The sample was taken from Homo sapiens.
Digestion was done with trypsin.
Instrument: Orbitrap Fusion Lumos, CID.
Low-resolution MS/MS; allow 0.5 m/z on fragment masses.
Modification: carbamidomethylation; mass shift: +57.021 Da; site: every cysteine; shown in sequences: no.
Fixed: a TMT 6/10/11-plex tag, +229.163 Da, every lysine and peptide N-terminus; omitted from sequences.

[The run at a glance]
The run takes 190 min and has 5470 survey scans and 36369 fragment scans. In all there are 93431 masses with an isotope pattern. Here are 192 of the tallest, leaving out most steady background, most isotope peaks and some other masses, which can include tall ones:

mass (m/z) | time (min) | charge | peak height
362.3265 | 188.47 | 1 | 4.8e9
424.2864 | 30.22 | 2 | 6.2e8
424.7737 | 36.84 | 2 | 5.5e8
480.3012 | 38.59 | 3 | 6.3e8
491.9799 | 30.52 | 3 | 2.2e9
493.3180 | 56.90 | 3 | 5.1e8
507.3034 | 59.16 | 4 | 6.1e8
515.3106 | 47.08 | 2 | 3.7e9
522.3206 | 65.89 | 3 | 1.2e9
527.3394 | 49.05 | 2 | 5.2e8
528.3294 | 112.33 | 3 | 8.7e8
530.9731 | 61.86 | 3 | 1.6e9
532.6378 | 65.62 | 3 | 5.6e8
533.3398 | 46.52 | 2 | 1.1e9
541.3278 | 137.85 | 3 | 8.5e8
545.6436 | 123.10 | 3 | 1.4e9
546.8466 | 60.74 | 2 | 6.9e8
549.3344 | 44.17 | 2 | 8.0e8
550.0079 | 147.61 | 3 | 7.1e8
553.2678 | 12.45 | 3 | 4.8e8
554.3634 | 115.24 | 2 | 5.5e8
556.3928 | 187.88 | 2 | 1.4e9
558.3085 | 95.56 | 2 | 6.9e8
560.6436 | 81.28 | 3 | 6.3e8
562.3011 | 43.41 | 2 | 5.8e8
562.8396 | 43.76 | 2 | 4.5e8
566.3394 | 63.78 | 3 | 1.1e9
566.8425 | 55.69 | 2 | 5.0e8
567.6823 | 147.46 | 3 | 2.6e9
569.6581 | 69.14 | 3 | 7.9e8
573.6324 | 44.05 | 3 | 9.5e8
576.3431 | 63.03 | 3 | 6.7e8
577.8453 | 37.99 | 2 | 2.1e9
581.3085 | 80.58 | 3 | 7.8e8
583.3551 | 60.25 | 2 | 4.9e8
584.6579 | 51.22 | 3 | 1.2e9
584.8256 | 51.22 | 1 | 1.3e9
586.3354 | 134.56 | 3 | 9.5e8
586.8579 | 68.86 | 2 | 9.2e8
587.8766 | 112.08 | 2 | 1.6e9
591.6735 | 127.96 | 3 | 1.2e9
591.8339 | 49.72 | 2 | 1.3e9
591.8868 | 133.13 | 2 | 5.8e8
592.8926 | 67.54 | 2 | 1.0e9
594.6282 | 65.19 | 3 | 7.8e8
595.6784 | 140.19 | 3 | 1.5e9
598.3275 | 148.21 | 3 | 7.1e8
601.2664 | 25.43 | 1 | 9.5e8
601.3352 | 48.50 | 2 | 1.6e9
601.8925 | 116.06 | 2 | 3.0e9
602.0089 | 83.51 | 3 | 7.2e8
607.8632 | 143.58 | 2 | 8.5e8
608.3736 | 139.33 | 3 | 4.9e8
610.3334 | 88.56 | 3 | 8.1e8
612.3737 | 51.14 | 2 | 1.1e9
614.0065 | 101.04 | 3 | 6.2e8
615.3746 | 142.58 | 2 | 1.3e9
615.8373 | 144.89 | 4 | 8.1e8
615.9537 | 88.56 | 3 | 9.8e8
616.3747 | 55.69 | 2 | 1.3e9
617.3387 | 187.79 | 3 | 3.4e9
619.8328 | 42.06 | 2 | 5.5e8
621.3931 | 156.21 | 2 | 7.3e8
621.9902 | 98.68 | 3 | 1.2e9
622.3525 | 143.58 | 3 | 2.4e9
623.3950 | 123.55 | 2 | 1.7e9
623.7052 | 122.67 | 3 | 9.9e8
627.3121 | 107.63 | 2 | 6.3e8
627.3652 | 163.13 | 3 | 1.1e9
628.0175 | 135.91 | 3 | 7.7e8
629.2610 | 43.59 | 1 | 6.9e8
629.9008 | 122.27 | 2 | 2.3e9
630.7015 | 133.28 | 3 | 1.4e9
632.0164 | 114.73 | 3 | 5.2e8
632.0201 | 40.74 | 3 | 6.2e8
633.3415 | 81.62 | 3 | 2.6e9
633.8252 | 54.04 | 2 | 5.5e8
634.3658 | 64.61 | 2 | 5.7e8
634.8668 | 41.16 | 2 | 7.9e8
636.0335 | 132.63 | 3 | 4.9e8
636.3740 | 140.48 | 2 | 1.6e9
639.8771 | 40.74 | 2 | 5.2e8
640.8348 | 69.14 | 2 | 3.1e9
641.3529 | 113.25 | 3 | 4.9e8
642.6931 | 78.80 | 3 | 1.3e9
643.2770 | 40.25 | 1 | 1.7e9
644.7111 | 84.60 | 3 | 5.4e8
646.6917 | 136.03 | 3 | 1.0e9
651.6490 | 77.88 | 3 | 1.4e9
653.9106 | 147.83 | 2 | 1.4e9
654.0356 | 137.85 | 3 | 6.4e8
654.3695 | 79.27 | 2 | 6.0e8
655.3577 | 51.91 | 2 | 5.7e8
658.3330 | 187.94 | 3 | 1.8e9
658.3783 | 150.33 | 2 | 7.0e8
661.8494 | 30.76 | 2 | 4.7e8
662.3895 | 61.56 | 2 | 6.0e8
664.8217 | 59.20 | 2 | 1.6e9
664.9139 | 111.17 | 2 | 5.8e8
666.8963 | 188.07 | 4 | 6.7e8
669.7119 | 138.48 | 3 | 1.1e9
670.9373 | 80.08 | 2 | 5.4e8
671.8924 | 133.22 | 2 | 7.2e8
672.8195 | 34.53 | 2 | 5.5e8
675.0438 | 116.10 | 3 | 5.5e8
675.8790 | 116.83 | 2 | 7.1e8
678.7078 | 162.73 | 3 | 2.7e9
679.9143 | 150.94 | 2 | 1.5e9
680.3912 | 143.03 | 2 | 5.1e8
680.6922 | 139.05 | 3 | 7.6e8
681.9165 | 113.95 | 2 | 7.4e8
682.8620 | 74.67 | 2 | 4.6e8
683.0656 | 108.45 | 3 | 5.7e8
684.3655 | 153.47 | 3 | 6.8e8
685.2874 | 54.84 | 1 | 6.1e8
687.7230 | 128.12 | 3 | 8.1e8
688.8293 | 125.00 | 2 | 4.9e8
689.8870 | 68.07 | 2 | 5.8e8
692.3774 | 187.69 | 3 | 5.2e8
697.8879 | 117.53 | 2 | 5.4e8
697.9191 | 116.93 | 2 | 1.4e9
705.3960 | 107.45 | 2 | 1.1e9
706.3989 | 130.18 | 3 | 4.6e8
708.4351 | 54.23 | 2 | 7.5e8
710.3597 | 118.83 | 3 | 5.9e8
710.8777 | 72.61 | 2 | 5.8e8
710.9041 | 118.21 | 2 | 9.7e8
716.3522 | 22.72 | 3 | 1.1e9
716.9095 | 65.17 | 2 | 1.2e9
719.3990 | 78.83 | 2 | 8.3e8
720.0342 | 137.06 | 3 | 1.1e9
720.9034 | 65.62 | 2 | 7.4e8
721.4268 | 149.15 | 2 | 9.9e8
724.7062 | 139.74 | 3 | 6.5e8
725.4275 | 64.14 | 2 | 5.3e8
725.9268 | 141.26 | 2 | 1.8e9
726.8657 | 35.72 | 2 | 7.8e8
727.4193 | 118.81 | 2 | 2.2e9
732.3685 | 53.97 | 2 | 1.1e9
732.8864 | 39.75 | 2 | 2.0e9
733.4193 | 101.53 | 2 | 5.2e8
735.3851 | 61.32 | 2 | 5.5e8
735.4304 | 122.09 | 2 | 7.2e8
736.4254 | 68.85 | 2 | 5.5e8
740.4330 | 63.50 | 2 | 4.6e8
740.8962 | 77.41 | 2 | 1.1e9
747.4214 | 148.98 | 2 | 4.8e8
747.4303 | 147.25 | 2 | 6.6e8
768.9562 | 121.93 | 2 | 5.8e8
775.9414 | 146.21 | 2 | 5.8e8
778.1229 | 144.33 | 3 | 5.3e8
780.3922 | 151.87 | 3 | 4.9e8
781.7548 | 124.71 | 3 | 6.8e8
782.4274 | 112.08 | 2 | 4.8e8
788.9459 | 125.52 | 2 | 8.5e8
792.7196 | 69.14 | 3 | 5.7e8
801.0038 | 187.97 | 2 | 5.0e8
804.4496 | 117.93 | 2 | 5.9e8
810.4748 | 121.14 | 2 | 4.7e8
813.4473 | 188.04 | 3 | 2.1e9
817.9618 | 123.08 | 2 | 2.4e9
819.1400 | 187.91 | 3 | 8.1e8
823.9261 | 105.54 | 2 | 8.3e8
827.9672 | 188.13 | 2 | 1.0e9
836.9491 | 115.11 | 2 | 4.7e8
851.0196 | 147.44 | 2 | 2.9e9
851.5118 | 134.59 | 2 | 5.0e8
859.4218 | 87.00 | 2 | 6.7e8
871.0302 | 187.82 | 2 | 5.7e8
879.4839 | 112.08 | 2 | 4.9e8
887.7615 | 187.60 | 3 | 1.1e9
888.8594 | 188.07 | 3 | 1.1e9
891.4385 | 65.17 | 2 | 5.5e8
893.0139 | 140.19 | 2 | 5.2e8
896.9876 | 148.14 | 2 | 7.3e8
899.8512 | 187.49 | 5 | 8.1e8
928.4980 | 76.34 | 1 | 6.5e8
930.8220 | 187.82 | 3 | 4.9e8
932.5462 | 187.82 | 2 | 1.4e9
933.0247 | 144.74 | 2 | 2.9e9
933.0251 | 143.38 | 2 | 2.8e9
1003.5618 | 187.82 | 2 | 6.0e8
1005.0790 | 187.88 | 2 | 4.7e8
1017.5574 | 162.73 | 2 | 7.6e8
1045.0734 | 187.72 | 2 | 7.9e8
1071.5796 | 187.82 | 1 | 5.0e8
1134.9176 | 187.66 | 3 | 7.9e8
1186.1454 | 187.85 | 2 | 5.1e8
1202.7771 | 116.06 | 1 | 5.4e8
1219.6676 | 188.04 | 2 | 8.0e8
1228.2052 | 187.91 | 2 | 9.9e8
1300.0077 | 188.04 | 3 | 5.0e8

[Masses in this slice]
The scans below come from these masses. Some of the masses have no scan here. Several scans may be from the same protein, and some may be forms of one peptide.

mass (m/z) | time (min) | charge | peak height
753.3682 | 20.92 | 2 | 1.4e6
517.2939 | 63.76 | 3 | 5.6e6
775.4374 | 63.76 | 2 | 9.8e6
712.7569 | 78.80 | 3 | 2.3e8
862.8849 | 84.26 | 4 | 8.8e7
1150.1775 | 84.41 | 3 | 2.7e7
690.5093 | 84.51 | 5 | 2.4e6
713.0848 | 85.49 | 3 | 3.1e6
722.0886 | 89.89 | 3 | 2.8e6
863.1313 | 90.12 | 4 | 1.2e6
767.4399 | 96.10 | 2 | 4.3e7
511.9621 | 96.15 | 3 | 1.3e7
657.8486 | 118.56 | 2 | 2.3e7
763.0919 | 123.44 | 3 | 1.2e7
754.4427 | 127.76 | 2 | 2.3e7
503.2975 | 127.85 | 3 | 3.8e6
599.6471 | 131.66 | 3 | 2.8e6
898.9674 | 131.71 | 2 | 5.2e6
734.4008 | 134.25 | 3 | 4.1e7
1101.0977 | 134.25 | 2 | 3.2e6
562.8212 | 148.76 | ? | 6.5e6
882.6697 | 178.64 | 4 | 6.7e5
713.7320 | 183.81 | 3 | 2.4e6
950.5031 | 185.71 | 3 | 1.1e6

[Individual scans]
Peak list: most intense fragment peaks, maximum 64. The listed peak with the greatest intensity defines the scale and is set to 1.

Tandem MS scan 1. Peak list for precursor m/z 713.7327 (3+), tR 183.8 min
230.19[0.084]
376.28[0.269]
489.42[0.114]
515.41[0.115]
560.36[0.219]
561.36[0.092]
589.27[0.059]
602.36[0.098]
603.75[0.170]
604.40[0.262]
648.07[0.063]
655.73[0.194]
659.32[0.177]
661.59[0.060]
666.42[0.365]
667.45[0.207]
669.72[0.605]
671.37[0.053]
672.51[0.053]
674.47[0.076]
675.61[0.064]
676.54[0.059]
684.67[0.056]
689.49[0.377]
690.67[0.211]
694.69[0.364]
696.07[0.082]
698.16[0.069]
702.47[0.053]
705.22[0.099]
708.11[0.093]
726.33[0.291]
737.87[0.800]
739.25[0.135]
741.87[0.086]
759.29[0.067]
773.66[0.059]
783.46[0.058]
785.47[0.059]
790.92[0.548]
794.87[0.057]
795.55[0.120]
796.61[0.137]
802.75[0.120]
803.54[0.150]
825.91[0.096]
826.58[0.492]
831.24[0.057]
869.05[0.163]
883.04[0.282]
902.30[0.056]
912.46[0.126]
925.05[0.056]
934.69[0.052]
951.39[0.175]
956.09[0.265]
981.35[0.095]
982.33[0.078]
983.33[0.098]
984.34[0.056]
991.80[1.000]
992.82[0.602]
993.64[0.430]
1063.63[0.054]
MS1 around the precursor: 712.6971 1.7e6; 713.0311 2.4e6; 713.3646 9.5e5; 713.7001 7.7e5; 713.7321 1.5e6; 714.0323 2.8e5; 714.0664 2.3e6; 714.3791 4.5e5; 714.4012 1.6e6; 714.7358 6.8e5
Candidates: unknown

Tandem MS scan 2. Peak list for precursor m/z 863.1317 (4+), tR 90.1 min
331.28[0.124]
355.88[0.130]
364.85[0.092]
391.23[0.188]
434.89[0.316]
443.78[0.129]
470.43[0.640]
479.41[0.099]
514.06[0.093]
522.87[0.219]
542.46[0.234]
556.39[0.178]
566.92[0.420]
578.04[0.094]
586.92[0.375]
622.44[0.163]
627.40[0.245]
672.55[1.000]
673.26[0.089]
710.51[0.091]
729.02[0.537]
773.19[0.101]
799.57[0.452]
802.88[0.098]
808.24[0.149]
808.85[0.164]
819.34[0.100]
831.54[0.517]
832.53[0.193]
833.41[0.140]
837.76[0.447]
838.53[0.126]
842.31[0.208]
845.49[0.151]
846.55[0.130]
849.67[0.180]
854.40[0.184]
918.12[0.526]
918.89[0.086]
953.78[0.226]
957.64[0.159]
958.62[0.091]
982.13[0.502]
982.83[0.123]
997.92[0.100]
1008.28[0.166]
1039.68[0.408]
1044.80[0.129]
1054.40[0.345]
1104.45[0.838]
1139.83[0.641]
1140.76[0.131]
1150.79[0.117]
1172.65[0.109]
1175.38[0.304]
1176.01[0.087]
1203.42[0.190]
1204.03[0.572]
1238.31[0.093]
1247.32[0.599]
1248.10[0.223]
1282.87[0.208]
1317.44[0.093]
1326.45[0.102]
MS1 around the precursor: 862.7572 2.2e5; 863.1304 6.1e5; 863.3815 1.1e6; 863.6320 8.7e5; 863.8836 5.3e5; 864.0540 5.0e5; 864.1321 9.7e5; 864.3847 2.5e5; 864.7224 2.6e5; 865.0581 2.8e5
Candidates:
1) TPGAATASASGAAEDGACGCLPN(+0.98)PGTFEECHR (prob. 75%)
2) something else (prob. 25%)
Explained peaks: {"b1": 331.28, "b4": 556.39, "y9 2+": 566.92, "b5": 627.40, "b6-H2O": 710.51, "b16 2+": 773.19, "b7 or b17-H2O 2+": 799.57, "y22 3+": 802.88, "y15 2+": 918.12, "y16 2+": 953.78, "b9": 957.64, "b9 isotope": 958.62, "y17 2+": 982.13, "y30 3+": 1008.28, "y18 2+": 1039.68, "y20 2+": 1139.83, "b12": 1172.65, "y21 2+": 1175.38, "y22 2+": 1203.42, "y23 2+ or y10": 1247.32, "y24 2+": 1282.87, "y25 2+ or y11-H2O": 1326.45}

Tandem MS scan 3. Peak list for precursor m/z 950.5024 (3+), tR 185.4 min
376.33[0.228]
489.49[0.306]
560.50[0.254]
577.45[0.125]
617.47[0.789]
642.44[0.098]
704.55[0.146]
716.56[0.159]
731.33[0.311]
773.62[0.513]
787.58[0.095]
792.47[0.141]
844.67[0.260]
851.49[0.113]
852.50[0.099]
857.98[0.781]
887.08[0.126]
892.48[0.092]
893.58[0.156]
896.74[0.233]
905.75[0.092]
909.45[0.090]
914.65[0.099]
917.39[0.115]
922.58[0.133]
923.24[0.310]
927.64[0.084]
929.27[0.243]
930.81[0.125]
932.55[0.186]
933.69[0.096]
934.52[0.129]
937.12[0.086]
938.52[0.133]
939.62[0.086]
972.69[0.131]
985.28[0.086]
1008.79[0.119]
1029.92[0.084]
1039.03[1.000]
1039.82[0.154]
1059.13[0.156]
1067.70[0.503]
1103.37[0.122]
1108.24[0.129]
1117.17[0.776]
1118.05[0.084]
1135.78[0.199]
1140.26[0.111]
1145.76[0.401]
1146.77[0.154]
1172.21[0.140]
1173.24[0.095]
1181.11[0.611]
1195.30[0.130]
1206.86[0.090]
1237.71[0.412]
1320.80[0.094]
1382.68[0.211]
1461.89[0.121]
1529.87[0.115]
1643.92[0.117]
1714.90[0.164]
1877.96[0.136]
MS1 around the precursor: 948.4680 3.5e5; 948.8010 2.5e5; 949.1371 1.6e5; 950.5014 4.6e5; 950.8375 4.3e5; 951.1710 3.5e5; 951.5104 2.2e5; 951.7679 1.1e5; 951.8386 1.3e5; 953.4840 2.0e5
Candidates:
1) IYASQTDQM(+15.99)VFNAYQAGVGALK (prob. 99%)
Explained peaks: {"y1": 376.33, "y2": 489.49, "y3": 560.50, "b3": 577.45, "y4": 617.47, "b9 2+": 642.44, "y5": 716.56, "y6": 773.62, "b5": 792.47, "y7": 844.67, "b6": 893.58, "y8": 972.69, "y17 2+ or b16-H2O 2+": 1029.92, "b16 2+": 1039.03, "b17 2+": 1067.70, "b18-H2O 2+": 1108.24, "b18 2+": 1117.17, "y9": 1135.78, "b19 2+": 1145.76, "b20-H2O 2+": 1172.21, "b20 2+": 1181.11, "y10": 1206.86, "b21 2+": 1237.71, "y11": 1320.80, "b10": 1382.68, "b11": 1529.87, "b12": 1643.92, "b13": 1714.90, "b14": 1877.96}

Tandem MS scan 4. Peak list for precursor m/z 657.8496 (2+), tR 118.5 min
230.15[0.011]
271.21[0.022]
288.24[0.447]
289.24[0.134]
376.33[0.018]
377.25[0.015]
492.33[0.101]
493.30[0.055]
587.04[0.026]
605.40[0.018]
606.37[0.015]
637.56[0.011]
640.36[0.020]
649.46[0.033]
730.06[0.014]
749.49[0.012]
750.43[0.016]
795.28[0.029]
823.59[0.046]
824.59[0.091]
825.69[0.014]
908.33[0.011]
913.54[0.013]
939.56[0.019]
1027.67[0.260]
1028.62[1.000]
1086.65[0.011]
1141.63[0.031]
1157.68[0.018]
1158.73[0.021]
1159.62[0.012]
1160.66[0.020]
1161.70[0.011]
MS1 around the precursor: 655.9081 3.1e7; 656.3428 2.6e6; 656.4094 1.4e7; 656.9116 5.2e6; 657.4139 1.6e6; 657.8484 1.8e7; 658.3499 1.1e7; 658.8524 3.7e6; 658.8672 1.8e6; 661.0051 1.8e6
Candidates:
1) FDLGSYDIR (prob. 95%)
Explained peaks: {"y2-NH3": 271.21, "y2": 288.24, "b2": 492.33, "b3": 605.40, "b5": 749.49, "y7": 823.59, "b7": 1027.67}

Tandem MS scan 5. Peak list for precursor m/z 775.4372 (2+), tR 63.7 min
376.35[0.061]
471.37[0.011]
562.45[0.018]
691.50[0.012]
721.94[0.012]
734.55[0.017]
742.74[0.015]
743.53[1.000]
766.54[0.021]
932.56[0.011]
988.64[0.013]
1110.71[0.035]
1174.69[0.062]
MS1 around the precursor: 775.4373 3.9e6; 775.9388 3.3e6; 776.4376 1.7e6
Candidates:
1) AGLM(+15.99)LQEADK (prob. 90%)
Explained peaks: {"y1": 376.35, "b3": 471.37, "y3": 562.45, "y4": 691.50, "precursor-H2O 2+": 766.54, "y6": 932.56, "b7": 988.64}

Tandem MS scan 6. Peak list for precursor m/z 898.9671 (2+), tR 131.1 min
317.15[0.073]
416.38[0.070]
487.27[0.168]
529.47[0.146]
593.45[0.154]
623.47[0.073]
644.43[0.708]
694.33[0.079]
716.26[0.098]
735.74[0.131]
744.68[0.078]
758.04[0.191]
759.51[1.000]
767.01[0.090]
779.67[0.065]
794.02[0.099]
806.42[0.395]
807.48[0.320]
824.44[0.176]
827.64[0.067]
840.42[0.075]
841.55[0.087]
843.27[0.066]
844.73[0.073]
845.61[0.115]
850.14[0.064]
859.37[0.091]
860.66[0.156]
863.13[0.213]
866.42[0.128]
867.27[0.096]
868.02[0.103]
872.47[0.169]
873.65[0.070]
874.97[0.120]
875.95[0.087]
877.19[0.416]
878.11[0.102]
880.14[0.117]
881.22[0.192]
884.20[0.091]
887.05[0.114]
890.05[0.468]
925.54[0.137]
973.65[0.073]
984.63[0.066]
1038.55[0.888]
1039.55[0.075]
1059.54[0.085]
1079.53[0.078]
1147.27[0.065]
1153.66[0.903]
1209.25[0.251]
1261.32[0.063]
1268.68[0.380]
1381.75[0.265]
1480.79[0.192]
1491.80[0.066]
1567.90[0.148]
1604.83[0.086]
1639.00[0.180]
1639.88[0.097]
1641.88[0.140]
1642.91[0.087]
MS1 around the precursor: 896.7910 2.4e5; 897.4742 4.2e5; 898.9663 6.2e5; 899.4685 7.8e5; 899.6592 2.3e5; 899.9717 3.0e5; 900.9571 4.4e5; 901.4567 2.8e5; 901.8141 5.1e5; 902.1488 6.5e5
Candidates:
1) SVLDDLTSCTTSLR (prob. 99%)
Explained peaks: {"b1": 317.15, "b2": 416.38, "b3": 529.47, "b4": 644.43, "b5": 759.51, "y7-H2O": 806.42, "y7": 824.44, "b6": 872.47, "b6 isotope": 873.65, "precursor-H2O 2+": 890.05, "y8": 925.54, "b7": 973.65, "y9": 1038.55, "y9 isotope": 1039.55, "y10": 1153.66, "y11": 1268.68, "y12": 1381.75, "y13": 1480.79, "b12-H2O": 1491.80, "b13-H2O": 1604.83}

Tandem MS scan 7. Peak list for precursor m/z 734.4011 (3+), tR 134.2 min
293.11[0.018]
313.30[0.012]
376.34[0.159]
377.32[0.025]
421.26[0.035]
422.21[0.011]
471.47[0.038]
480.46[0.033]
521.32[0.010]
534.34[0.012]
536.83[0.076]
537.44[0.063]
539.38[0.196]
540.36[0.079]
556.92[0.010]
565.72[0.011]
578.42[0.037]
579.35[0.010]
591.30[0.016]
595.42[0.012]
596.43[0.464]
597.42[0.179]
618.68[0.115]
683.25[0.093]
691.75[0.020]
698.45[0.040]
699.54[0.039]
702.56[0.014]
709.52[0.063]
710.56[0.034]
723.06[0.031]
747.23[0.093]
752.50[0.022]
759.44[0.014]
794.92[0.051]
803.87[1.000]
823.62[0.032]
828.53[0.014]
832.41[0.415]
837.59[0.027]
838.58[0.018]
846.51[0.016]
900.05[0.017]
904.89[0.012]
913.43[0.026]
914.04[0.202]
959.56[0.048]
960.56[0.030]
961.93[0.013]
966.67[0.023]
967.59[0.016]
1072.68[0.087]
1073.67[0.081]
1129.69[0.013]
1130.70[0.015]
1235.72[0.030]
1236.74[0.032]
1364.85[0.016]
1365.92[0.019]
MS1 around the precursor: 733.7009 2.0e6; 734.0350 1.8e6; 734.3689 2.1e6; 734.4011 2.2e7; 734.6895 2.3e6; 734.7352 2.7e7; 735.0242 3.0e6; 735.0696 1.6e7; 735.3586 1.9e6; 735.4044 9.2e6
Candidates:
1) TANEGGSLLYEQLGYK (prob. 99%)
Explained peaks: {"y1": 376.34, "y1 isotope": 377.32, "b8-H2O 2+": 471.47, "b8 2+": 480.46, "b9 2+": 536.83, "y2": 539.38, "y2 isotope": 540.36, "y3-H2O": 578.42, "y3-H2O isotope": 579.35, "y3": 596.43, "y3 isotope": 597.42, "b10 2+": 618.68, "b11 2+": 683.25, "y4": 709.52, "y4 isotope": 710.56, "b12 2+": 747.23, "b6": 759.44, "b13 2+": 803.87, "b14 2+": 832.41, "y5": 837.59, "y5 isotope": 838.58, "b7": 846.51, "b15 2+": 913.43, "b8": 959.56, "b8 isotope": 960.56, "y6": 966.67, "y6 isotope": 967.59, "b9": 1072.68, "b10": 1235.72}

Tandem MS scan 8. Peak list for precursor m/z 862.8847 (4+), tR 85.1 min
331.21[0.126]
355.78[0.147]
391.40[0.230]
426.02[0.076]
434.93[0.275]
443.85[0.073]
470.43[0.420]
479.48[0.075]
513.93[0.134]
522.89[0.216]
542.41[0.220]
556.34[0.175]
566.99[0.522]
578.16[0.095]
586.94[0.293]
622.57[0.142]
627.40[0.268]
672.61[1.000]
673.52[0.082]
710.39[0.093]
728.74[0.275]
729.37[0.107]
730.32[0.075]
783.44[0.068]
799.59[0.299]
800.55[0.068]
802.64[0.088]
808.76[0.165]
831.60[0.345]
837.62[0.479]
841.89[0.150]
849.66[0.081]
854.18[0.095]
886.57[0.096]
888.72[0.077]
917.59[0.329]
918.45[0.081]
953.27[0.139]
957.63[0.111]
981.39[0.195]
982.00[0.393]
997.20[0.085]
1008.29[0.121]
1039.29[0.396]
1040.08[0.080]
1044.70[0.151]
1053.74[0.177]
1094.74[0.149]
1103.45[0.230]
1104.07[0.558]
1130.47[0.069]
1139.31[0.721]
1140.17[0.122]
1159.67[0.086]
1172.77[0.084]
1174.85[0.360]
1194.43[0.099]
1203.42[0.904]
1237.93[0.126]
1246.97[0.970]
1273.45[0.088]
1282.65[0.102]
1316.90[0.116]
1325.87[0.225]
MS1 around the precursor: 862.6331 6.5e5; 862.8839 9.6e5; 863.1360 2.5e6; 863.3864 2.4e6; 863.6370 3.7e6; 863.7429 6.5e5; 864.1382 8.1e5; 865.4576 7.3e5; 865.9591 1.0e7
Candidates:
1) TPGAATASASGAAEDGACGCLPNPGTFEECHR (prob. 99%)
Explained peaks: {"b1": 331.21, "b8 2+": 443.85, "b9 2+": 479.48, "b4": 556.34, "y9 2+": 566.99, "b5": 627.40, "y11 2+": 672.61, "b6": 728.74, "b7": 799.59, "b7 isotope": 800.55, "y22 3+": 802.64, "b17 2+": 808.76, "y23 3+": 831.60, "y14 2+": 837.62, "b8": 886.57, "b18 2+": 888.72, "y16 2+": 953.27, "b9": 957.63, "b20 2+": 997.20, "y18 2+": 1039.29, "b10": 1044.70, "b21 2+": 1053.74, "y19-H2O 2+": 1094.74, "y20 2+": 1139.31, "b12": 1172.77, "y21 2+": 1174.85, "y22 2+": 1203.42, "y23 2+": 1246.97, "y25-H2O 2+": 1316.90, "y25 2+": 1325.87}

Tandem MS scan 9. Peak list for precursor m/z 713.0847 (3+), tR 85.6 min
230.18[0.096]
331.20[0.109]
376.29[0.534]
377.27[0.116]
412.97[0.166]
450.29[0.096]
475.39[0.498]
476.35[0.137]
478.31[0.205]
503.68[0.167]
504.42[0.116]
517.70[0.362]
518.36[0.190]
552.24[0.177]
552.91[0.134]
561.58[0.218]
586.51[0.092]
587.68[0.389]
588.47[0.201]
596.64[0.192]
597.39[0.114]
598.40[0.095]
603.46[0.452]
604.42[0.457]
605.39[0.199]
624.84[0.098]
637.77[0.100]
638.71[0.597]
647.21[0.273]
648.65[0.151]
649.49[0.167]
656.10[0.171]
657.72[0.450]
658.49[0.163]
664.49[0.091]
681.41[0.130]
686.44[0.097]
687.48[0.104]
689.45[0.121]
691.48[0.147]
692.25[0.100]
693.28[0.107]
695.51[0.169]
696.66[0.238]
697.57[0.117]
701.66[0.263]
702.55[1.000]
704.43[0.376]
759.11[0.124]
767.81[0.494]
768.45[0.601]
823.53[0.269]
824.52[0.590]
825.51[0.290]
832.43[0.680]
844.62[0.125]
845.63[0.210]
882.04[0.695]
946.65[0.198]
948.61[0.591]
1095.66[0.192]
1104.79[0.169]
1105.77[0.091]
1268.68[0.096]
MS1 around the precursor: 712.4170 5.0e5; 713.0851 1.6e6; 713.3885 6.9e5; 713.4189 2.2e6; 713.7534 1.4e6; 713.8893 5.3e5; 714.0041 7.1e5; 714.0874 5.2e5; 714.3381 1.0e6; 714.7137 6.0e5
Candidates:
1) LQQ(+0.98)SHPLSATQIQVK (prob. 35%)
2) LQ(+0.98)QSHPLSATQIQVK (prob. 30%)
3) LQQSHPLSATQ(+0.98)IQVK (prob. 15%)
4) LQQSHPLSATQIQ(+0.98)VK (prob. 10%)
Same sequence; the site is what is uncertain.
Explained peaks (best match): {"y1": 376.29, "y1 isotope": 377.27, "b5 2+": 412.97, "y2": 475.39, "y2 isotope": 476.35, "b7 2+": 517.70, "y8 2+ or b8-H2O 2+": 552.24, "b8 2+": 561.58, "y3-NH3": 586.51, "y3": 603.46, "y10 2+": 657.72, "b4": 687.48, "b11-H2O 2+": 702.55, "b12-H2O 2+": 759.11, "b12 2+": 767.81, "b5": 824.52, "b5 isotope": 825.51, "b13 2+": 832.43, "y5": 844.62}

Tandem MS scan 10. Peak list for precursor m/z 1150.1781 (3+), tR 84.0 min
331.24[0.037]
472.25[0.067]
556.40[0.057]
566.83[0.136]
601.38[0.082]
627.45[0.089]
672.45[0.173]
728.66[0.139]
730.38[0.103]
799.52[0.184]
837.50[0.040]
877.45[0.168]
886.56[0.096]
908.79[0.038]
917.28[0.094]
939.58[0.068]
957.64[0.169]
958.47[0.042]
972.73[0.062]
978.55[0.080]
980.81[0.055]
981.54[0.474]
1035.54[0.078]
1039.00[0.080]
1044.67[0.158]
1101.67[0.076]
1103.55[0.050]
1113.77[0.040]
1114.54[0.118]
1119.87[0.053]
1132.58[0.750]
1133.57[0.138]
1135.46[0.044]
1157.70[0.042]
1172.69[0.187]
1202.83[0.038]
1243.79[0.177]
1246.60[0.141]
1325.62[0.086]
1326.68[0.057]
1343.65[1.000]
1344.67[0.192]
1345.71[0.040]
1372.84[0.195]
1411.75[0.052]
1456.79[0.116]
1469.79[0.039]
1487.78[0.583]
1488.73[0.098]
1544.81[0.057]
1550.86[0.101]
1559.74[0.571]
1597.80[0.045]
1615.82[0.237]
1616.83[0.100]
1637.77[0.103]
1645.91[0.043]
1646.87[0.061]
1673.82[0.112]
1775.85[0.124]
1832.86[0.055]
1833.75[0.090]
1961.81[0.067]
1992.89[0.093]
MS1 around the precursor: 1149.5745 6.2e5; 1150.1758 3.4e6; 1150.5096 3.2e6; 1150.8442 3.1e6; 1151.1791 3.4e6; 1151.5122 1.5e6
Same neutral mass as scan 8, in a different charge state. Recurring here: that scan's b8, b9, b10, b12, y9 2+, y11 2+, y14 2+ and y18 2+.
Candidates:
1) TPGAATASASGAAEDGACGCLPNPGTFEECHR (prob. 99%)
Explained peaks: {"b1": 331.24, "y3": 472.25, "b4": 556.40, "y9 2+": 566.83, "y4": 601.38, "b5": 627.45, "y11 2+": 672.45, "y5": 730.38, "b7": 799.52, "y14 2+": 837.50, "y6": 877.45, "b8": 886.56, "b19 2+": 917.28, "b9-H2O": 939.58, "b9": 957.64, "b9 isotope": 958.47, "y17-H2O 2+": 972.73, "y7": 978.55, "y17 2+": 981.54, "y8": 1035.54, "y18 2+": 1039.00, "b10": 1044.67, "b11": 1101.67, "y19 2+": 1103.55, "y9-H2O": 1114.54, "y9": 1132.58, "y9 isotope": 1133.57, "b12": 1172.69, "b13": 1243.79, "y10": 1246.60, "y25 2+ or y11-H2O": 1325.62, "y11": 1343.65, "y11 isotope": 1344.67, "b14": 1372.84, "y27 2+": 1411.75, "y12": 1456.79, "b15-H2O": 1469.79, "b15": 1487.78, "b15 isotope": 1488.73, "b16": 1544.81, "y31-H2O 2+": 1550.86, "y31 2+": 1559.74, "b17-H2O": 1597.80, "b17": 1615.82, "b31 2+": 1637.77, "y14": 1673.82, "b18": 1775.85, "b19": 1832.86, "y15": 1833.75, "y17": 1961.81, "b20": 1992.89}

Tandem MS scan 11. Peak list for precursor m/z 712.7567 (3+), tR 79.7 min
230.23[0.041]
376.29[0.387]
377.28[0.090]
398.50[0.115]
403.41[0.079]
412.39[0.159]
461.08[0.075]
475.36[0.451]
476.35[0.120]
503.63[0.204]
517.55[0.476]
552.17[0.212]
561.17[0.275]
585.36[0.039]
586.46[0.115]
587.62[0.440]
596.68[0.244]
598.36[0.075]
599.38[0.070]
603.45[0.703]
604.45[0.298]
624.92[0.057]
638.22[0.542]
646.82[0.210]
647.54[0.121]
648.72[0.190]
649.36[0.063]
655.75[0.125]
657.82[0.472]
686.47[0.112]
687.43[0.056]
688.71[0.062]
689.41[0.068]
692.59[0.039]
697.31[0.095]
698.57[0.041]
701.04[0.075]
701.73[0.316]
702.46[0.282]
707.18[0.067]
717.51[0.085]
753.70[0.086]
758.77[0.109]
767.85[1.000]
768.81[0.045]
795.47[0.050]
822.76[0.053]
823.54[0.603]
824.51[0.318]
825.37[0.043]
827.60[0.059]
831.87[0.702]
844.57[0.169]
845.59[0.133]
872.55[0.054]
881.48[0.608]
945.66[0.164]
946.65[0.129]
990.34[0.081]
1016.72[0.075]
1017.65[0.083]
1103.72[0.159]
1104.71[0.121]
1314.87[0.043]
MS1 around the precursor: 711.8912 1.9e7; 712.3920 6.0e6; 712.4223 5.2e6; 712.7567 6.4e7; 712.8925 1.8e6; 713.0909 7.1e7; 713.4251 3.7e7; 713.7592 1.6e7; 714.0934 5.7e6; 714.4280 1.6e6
Candidates:
1) LQQSHPLSATQIQVK (prob. 99%)
Explained peaks: {"y1": 376.29, "y1 isotope": 377.28, "b5 2+": 412.39, "y2": 475.36, "y2 isotope": 476.35, "b7 2+": 517.55, "b8 2+": 561.17, "y3-H2O": 585.36, "y3-NH3": 586.46, "b9-H2O 2+": 587.62, "b9 2+": 596.68, "y3": 603.45, "y3 isotope": 604.45, "b10 2+": 646.82, "y10 2+": 657.82, "b4": 686.47, "b4 isotope": 687.43, "y4-H2O": 698.57, "b12 2+": 767.85, "a5": 795.47, "b5": 823.54, "b5 isotope": 824.51, "y5-NH3": 827.60, "b13 2+": 831.87, "y5": 844.57, "b14 2+": 881.48, "y6": 945.66, "y7": 1016.72, "y8": 1103.72, "y8 isotope": 1104.71}

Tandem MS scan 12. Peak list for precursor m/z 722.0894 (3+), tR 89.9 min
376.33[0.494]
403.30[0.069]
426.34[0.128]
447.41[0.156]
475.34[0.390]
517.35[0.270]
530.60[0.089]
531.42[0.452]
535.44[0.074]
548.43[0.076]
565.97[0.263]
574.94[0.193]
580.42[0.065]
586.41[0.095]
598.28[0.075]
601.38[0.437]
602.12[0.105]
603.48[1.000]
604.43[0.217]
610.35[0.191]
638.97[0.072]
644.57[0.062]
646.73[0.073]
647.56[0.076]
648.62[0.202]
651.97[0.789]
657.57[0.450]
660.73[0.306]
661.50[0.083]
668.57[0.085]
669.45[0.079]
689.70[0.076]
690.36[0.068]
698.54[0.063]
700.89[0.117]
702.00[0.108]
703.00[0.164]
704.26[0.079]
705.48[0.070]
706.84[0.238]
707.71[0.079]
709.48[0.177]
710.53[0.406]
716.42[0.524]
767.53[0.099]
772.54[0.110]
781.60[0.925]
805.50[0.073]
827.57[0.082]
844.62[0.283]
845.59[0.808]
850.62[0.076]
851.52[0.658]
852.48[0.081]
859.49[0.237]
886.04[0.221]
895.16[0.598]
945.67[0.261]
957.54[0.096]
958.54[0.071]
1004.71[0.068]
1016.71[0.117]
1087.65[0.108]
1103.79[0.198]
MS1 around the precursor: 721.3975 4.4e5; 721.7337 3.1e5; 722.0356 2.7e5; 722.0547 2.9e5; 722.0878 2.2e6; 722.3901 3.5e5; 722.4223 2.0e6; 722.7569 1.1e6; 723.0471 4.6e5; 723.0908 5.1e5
Relative to scan 11, this peptide measures about 28.00 Da heavier. The peaks in common include that scan's y1, y2, y3, y5, y6, y7, y8 and y10 2+. Moved by the same mass, divided by the ion's charge: that scan's b5 to 851.52, b5 2+ to 426.34, b7 2+ to 531.42, b8 2+ to 574.94, b9 2+ to 610.35.
Candidates:
1) LQQS(+27.99)HPLSATQIQVK (prob. 75%)
2) something else (prob. 25%)
Explained peaks: {"y1": 376.33, "b5 2+": 426.34, "y2": 475.34, "b7 2+": 531.42, "b8 2+": 574.94, "y3-NH3": 586.41, "b9-H2O 2+": 601.38, "y3": 603.48, "y3 isotope": 604.43, "b9 2+": 610.35, "y10-H2O 2+": 648.62, "b10-H2O 2+": 651.97, "y10 2+": 657.57, "b10 2+": 660.73, "y4-H2O": 698.54, "b12-H2O 2+": 772.54, "b12 2+": 781.60, "y5-NH3": 827.57, "y5": 844.62, "b13 2+": 845.59, "b5": 851.52, "b5 isotope": 852.48, "b14-H2O 2+": 886.04, "b14 2+": 895.16, "y6": 945.67, "y7": 1016.71, "y8": 1103.79}

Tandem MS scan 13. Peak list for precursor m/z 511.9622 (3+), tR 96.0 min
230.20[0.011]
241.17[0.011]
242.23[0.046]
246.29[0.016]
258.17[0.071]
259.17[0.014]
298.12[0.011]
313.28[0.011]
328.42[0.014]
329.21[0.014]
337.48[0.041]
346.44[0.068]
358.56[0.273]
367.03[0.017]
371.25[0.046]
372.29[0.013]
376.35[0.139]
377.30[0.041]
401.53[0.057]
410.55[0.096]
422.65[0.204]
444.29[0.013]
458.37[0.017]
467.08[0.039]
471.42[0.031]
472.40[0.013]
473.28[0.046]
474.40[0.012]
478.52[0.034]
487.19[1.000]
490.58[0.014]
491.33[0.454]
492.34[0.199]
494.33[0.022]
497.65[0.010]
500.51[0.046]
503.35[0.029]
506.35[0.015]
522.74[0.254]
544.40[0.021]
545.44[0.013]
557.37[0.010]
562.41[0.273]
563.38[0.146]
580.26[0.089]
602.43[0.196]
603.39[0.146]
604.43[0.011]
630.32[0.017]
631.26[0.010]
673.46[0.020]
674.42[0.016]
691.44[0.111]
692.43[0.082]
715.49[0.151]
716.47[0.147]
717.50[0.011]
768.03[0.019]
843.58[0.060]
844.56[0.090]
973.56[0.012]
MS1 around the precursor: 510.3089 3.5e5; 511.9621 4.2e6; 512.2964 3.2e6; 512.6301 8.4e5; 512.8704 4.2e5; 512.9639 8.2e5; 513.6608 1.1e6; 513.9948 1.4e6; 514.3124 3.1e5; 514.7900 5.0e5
Against scan 5, the neutral mass is about 16.00 Da lighter. Recurring here: that scan's b3, y1, y3 and y4.
Candidates:
1) AGLMLQEADK (prob. 99%)
Explained peaks: {"y4 2+": 346.44, "b5 2+": 358.56, "y1": 376.35, "y1 isotope": 377.30, "y5 2+": 410.55, "b6 2+": 422.65, "y6 2+": 467.08, "b3": 471.42, "b3 isotope": 472.40, "y2-H2O": 473.28, "y2-H2O isotope": 474.40, "b7 2+": 487.19, "y2": 491.33, "y2 isotope": 492.34, "b8 2+": 522.74, "y3-H2O": 544.40, "y3": 562.41, "b4": 602.43, "y4-H2O": 673.46, "y4": 691.44, "b5": 715.49, "b6": 843.58}

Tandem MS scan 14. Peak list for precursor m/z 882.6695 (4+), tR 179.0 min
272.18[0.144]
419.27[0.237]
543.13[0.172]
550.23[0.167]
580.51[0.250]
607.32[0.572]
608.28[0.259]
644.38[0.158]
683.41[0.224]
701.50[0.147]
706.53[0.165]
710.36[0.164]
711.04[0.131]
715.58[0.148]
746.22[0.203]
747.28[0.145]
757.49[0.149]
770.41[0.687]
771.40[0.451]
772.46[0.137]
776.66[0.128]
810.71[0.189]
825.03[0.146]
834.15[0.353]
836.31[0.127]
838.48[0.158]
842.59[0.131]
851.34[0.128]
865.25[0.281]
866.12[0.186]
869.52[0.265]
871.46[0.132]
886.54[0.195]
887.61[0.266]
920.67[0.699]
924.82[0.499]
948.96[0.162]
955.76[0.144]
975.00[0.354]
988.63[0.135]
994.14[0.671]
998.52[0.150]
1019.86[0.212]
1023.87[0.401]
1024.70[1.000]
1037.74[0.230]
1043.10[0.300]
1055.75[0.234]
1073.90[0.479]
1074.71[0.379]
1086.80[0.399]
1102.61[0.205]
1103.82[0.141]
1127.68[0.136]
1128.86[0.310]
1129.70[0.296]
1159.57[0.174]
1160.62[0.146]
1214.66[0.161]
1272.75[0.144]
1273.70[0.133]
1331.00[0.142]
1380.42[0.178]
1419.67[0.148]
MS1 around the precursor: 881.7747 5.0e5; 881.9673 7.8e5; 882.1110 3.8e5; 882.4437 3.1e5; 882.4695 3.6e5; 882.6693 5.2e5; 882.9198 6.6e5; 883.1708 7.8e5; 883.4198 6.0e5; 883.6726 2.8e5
Candidates:
1) VAEDLESEGLM(+15.99)AEEVQAVQQQEVYGMM(+15.99)PR (prob. 80%)
2) VAEDLESEGLM(+15.99)AEEVQAVQQQEVYGM(+15.99)MPR (prob. 20%)
Same sequence; the site is what is uncertain.
Explained peaks (best match): {"y2": 272.18, "y3": 419.27, "y4": 550.23, "y5": 607.32, "y5 isotope": 608.28, "b4": 644.38, "b5": 757.49, "y6": 770.41, "y7": 869.52, "b6": 886.54, "b15 2+": 924.82, "b16 2+": 988.63, "y8": 998.52, "y17 2+": 1019.86, "b17 2+": 1023.87, "b18 2+": 1073.90, "b8": 1102.61, "y19 2+ or b19-H2O 2+": 1128.86, "b9": 1159.57, "b9 isotope": 1160.62, "b10": 1272.75, "b10 isotope": 1273.70, "b11": 1419.67}

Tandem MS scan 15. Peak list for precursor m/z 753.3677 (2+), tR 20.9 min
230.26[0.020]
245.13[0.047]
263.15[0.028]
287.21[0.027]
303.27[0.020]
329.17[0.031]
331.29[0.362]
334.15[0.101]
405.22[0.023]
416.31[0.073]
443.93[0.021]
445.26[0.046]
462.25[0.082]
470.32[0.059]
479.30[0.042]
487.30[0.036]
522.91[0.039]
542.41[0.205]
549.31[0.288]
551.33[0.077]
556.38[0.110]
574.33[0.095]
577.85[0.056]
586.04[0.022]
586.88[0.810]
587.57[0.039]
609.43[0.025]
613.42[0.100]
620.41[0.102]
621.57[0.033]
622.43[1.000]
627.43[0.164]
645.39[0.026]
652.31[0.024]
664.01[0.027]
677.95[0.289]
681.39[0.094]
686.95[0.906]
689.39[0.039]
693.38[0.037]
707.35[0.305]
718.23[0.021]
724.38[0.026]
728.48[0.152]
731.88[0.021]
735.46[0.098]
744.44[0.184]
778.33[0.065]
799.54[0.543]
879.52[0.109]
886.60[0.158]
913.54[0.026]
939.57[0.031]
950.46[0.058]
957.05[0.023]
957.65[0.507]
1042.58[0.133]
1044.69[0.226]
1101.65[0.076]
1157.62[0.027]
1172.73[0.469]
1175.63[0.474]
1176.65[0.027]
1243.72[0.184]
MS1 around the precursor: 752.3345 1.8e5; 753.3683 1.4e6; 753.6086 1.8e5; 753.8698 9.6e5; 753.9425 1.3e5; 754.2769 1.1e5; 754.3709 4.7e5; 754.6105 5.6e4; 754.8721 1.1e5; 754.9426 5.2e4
Compared with scan 8, the neutral mass is about 1942.79 Da lighter. Recurring here: scan 8's b4, b5, b6, b7, b8, b9, b10 and b12.
Candidates:
1) TPGAATASASGAAED (prob. 99%)
Explained peaks: {"y2-H2O": 245.13, "y2": 263.15, "a1": 303.27, "b1": 331.29, "y3": 334.15, "y4": 405.22, "y5-NH3": 445.26, "y5": 462.25, "y6": 549.31, "b4": 556.38, "b5-H2O": 609.43, "y7": 620.41, "y7 isotope": 621.57, "b5": 627.43, "y8-H2O": 689.39, "y8": 707.35, "b6": 728.48, "precursor-H2O 2+": 744.44, "y9": 778.33, "b7": 799.54, "y10": 879.52, "b8": 886.60, "b9-H2O": 939.57, "y11": 950.46, "b9": 957.65, "b10": 1044.69, "b11": 1101.65, "y14-H2O": 1157.62, "b12": 1172.73, "y14": 1175.63, "y14 isotope": 1176.65, "b13": 1243.72}

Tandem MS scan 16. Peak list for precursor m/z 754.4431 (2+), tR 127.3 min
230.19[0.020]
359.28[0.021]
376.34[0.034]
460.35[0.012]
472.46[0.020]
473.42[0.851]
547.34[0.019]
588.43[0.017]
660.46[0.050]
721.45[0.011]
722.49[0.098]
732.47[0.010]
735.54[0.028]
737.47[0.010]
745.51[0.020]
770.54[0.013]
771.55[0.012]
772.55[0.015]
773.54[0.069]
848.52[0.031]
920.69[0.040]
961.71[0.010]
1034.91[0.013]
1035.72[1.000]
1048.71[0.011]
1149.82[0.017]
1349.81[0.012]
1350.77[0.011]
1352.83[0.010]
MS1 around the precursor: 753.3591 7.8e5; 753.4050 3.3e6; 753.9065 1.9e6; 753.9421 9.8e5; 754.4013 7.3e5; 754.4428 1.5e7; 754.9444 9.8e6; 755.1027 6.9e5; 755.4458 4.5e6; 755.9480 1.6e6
Candidates:
1) ETSLLFDPK (prob. 99%)
Explained peaks: {"y1": 376.34, "b2": 460.35, "y2": 473.42, "b3": 547.34, "y3": 588.43, "b4": 660.46, "y4": 735.54, "b5": 773.54, "y5": 848.52, "b6": 920.69, "b7": 1035.72}

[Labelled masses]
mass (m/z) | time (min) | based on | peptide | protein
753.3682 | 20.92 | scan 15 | TPGAATASASGAAED | TOMM40
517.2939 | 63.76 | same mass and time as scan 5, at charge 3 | AGLM(+15.99)LQEADK | PLS1
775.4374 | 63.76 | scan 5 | AGLM(+15.99)LQEADK | PLS1
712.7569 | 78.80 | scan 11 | LQQSHPLSATQIQVK | SPTAN1
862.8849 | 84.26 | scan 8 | TPGAATASASGAAEDGACGCLPNPGTFEECHR | TOMM40
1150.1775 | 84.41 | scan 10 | TPGAATASASGAAEDGACGCLPNPGTFEECHR | TOMM40
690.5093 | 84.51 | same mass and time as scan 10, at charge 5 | TPGAATASASGAAEDGACGCLPNPGTFEECHR | TOMM40
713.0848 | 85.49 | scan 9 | LQQ(+0.98)SHPLSATQIQVK (site uncertain) | SPTAN1
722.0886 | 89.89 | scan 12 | LQQS(+27.99)HPLSATQIQVK (uncertain) | SPTAN1, if the peptide is right
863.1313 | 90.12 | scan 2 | TPGAATASASGAAEDGACGCLPN(+0.98)PGTFEECHR (uncertain) | TOMM40, if the peptide is right
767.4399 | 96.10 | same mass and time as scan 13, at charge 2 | AGLMLQEADK | PLS1
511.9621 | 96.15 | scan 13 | AGLMLQEADK | PLS1
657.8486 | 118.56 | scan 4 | FDLGSYDIR | ERAP2
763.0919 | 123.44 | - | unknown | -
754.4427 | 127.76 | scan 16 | ETSLLFDPK | ERAP2
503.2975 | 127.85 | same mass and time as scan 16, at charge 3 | ETSLLFDPK | ERAP2
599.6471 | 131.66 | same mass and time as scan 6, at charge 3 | SVLDDLTSCTTSLR | ERCC6
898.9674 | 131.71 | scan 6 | SVLDDLTSCTTSLR | ERCC6
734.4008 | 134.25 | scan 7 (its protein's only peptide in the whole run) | TANEGGSLLYEQLGYK | SLC38A2 (rests on one peptide)
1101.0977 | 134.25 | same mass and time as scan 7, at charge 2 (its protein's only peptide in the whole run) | TANEGGSLLYEQLGYK | SLC38A2 (rests on one peptide)
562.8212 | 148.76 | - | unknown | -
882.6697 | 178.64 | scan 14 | VAEDLESEGLM(+15.99)AEEVQAVQQQEVYGMM(+15.99)PR (site uncertain) | SPTAN1
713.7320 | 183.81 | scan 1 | unknown | -
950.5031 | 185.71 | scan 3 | IYASQTDQM(+15.99)VFNAYQAGVGALK | CHMP7

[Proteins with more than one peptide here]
- Scans 4 and 16: 2 peptides of Endoplasmic reticulum aminopeptidase 2 (ERAP2, Q6P179). These scans cover residues 346-354 and 887-895 of its 960 residues.
- Scans 8, 10 and 15: 2 peptides of Mitochondrial import receptor subunit TOM40 homolog (TOMM40, O96008). These scans cover residues 57-88 of its 361 residues. Scan 2 may belong here too.
- Scans 9, 11 and 14: 2 peptides of Spectrin alpha chain, non-erythrocytic 1 (SPTAN1, Q13813). These scans cover residues 321-335 and 1153-1181 of its 2472 residues. Scan 12 may belong here too.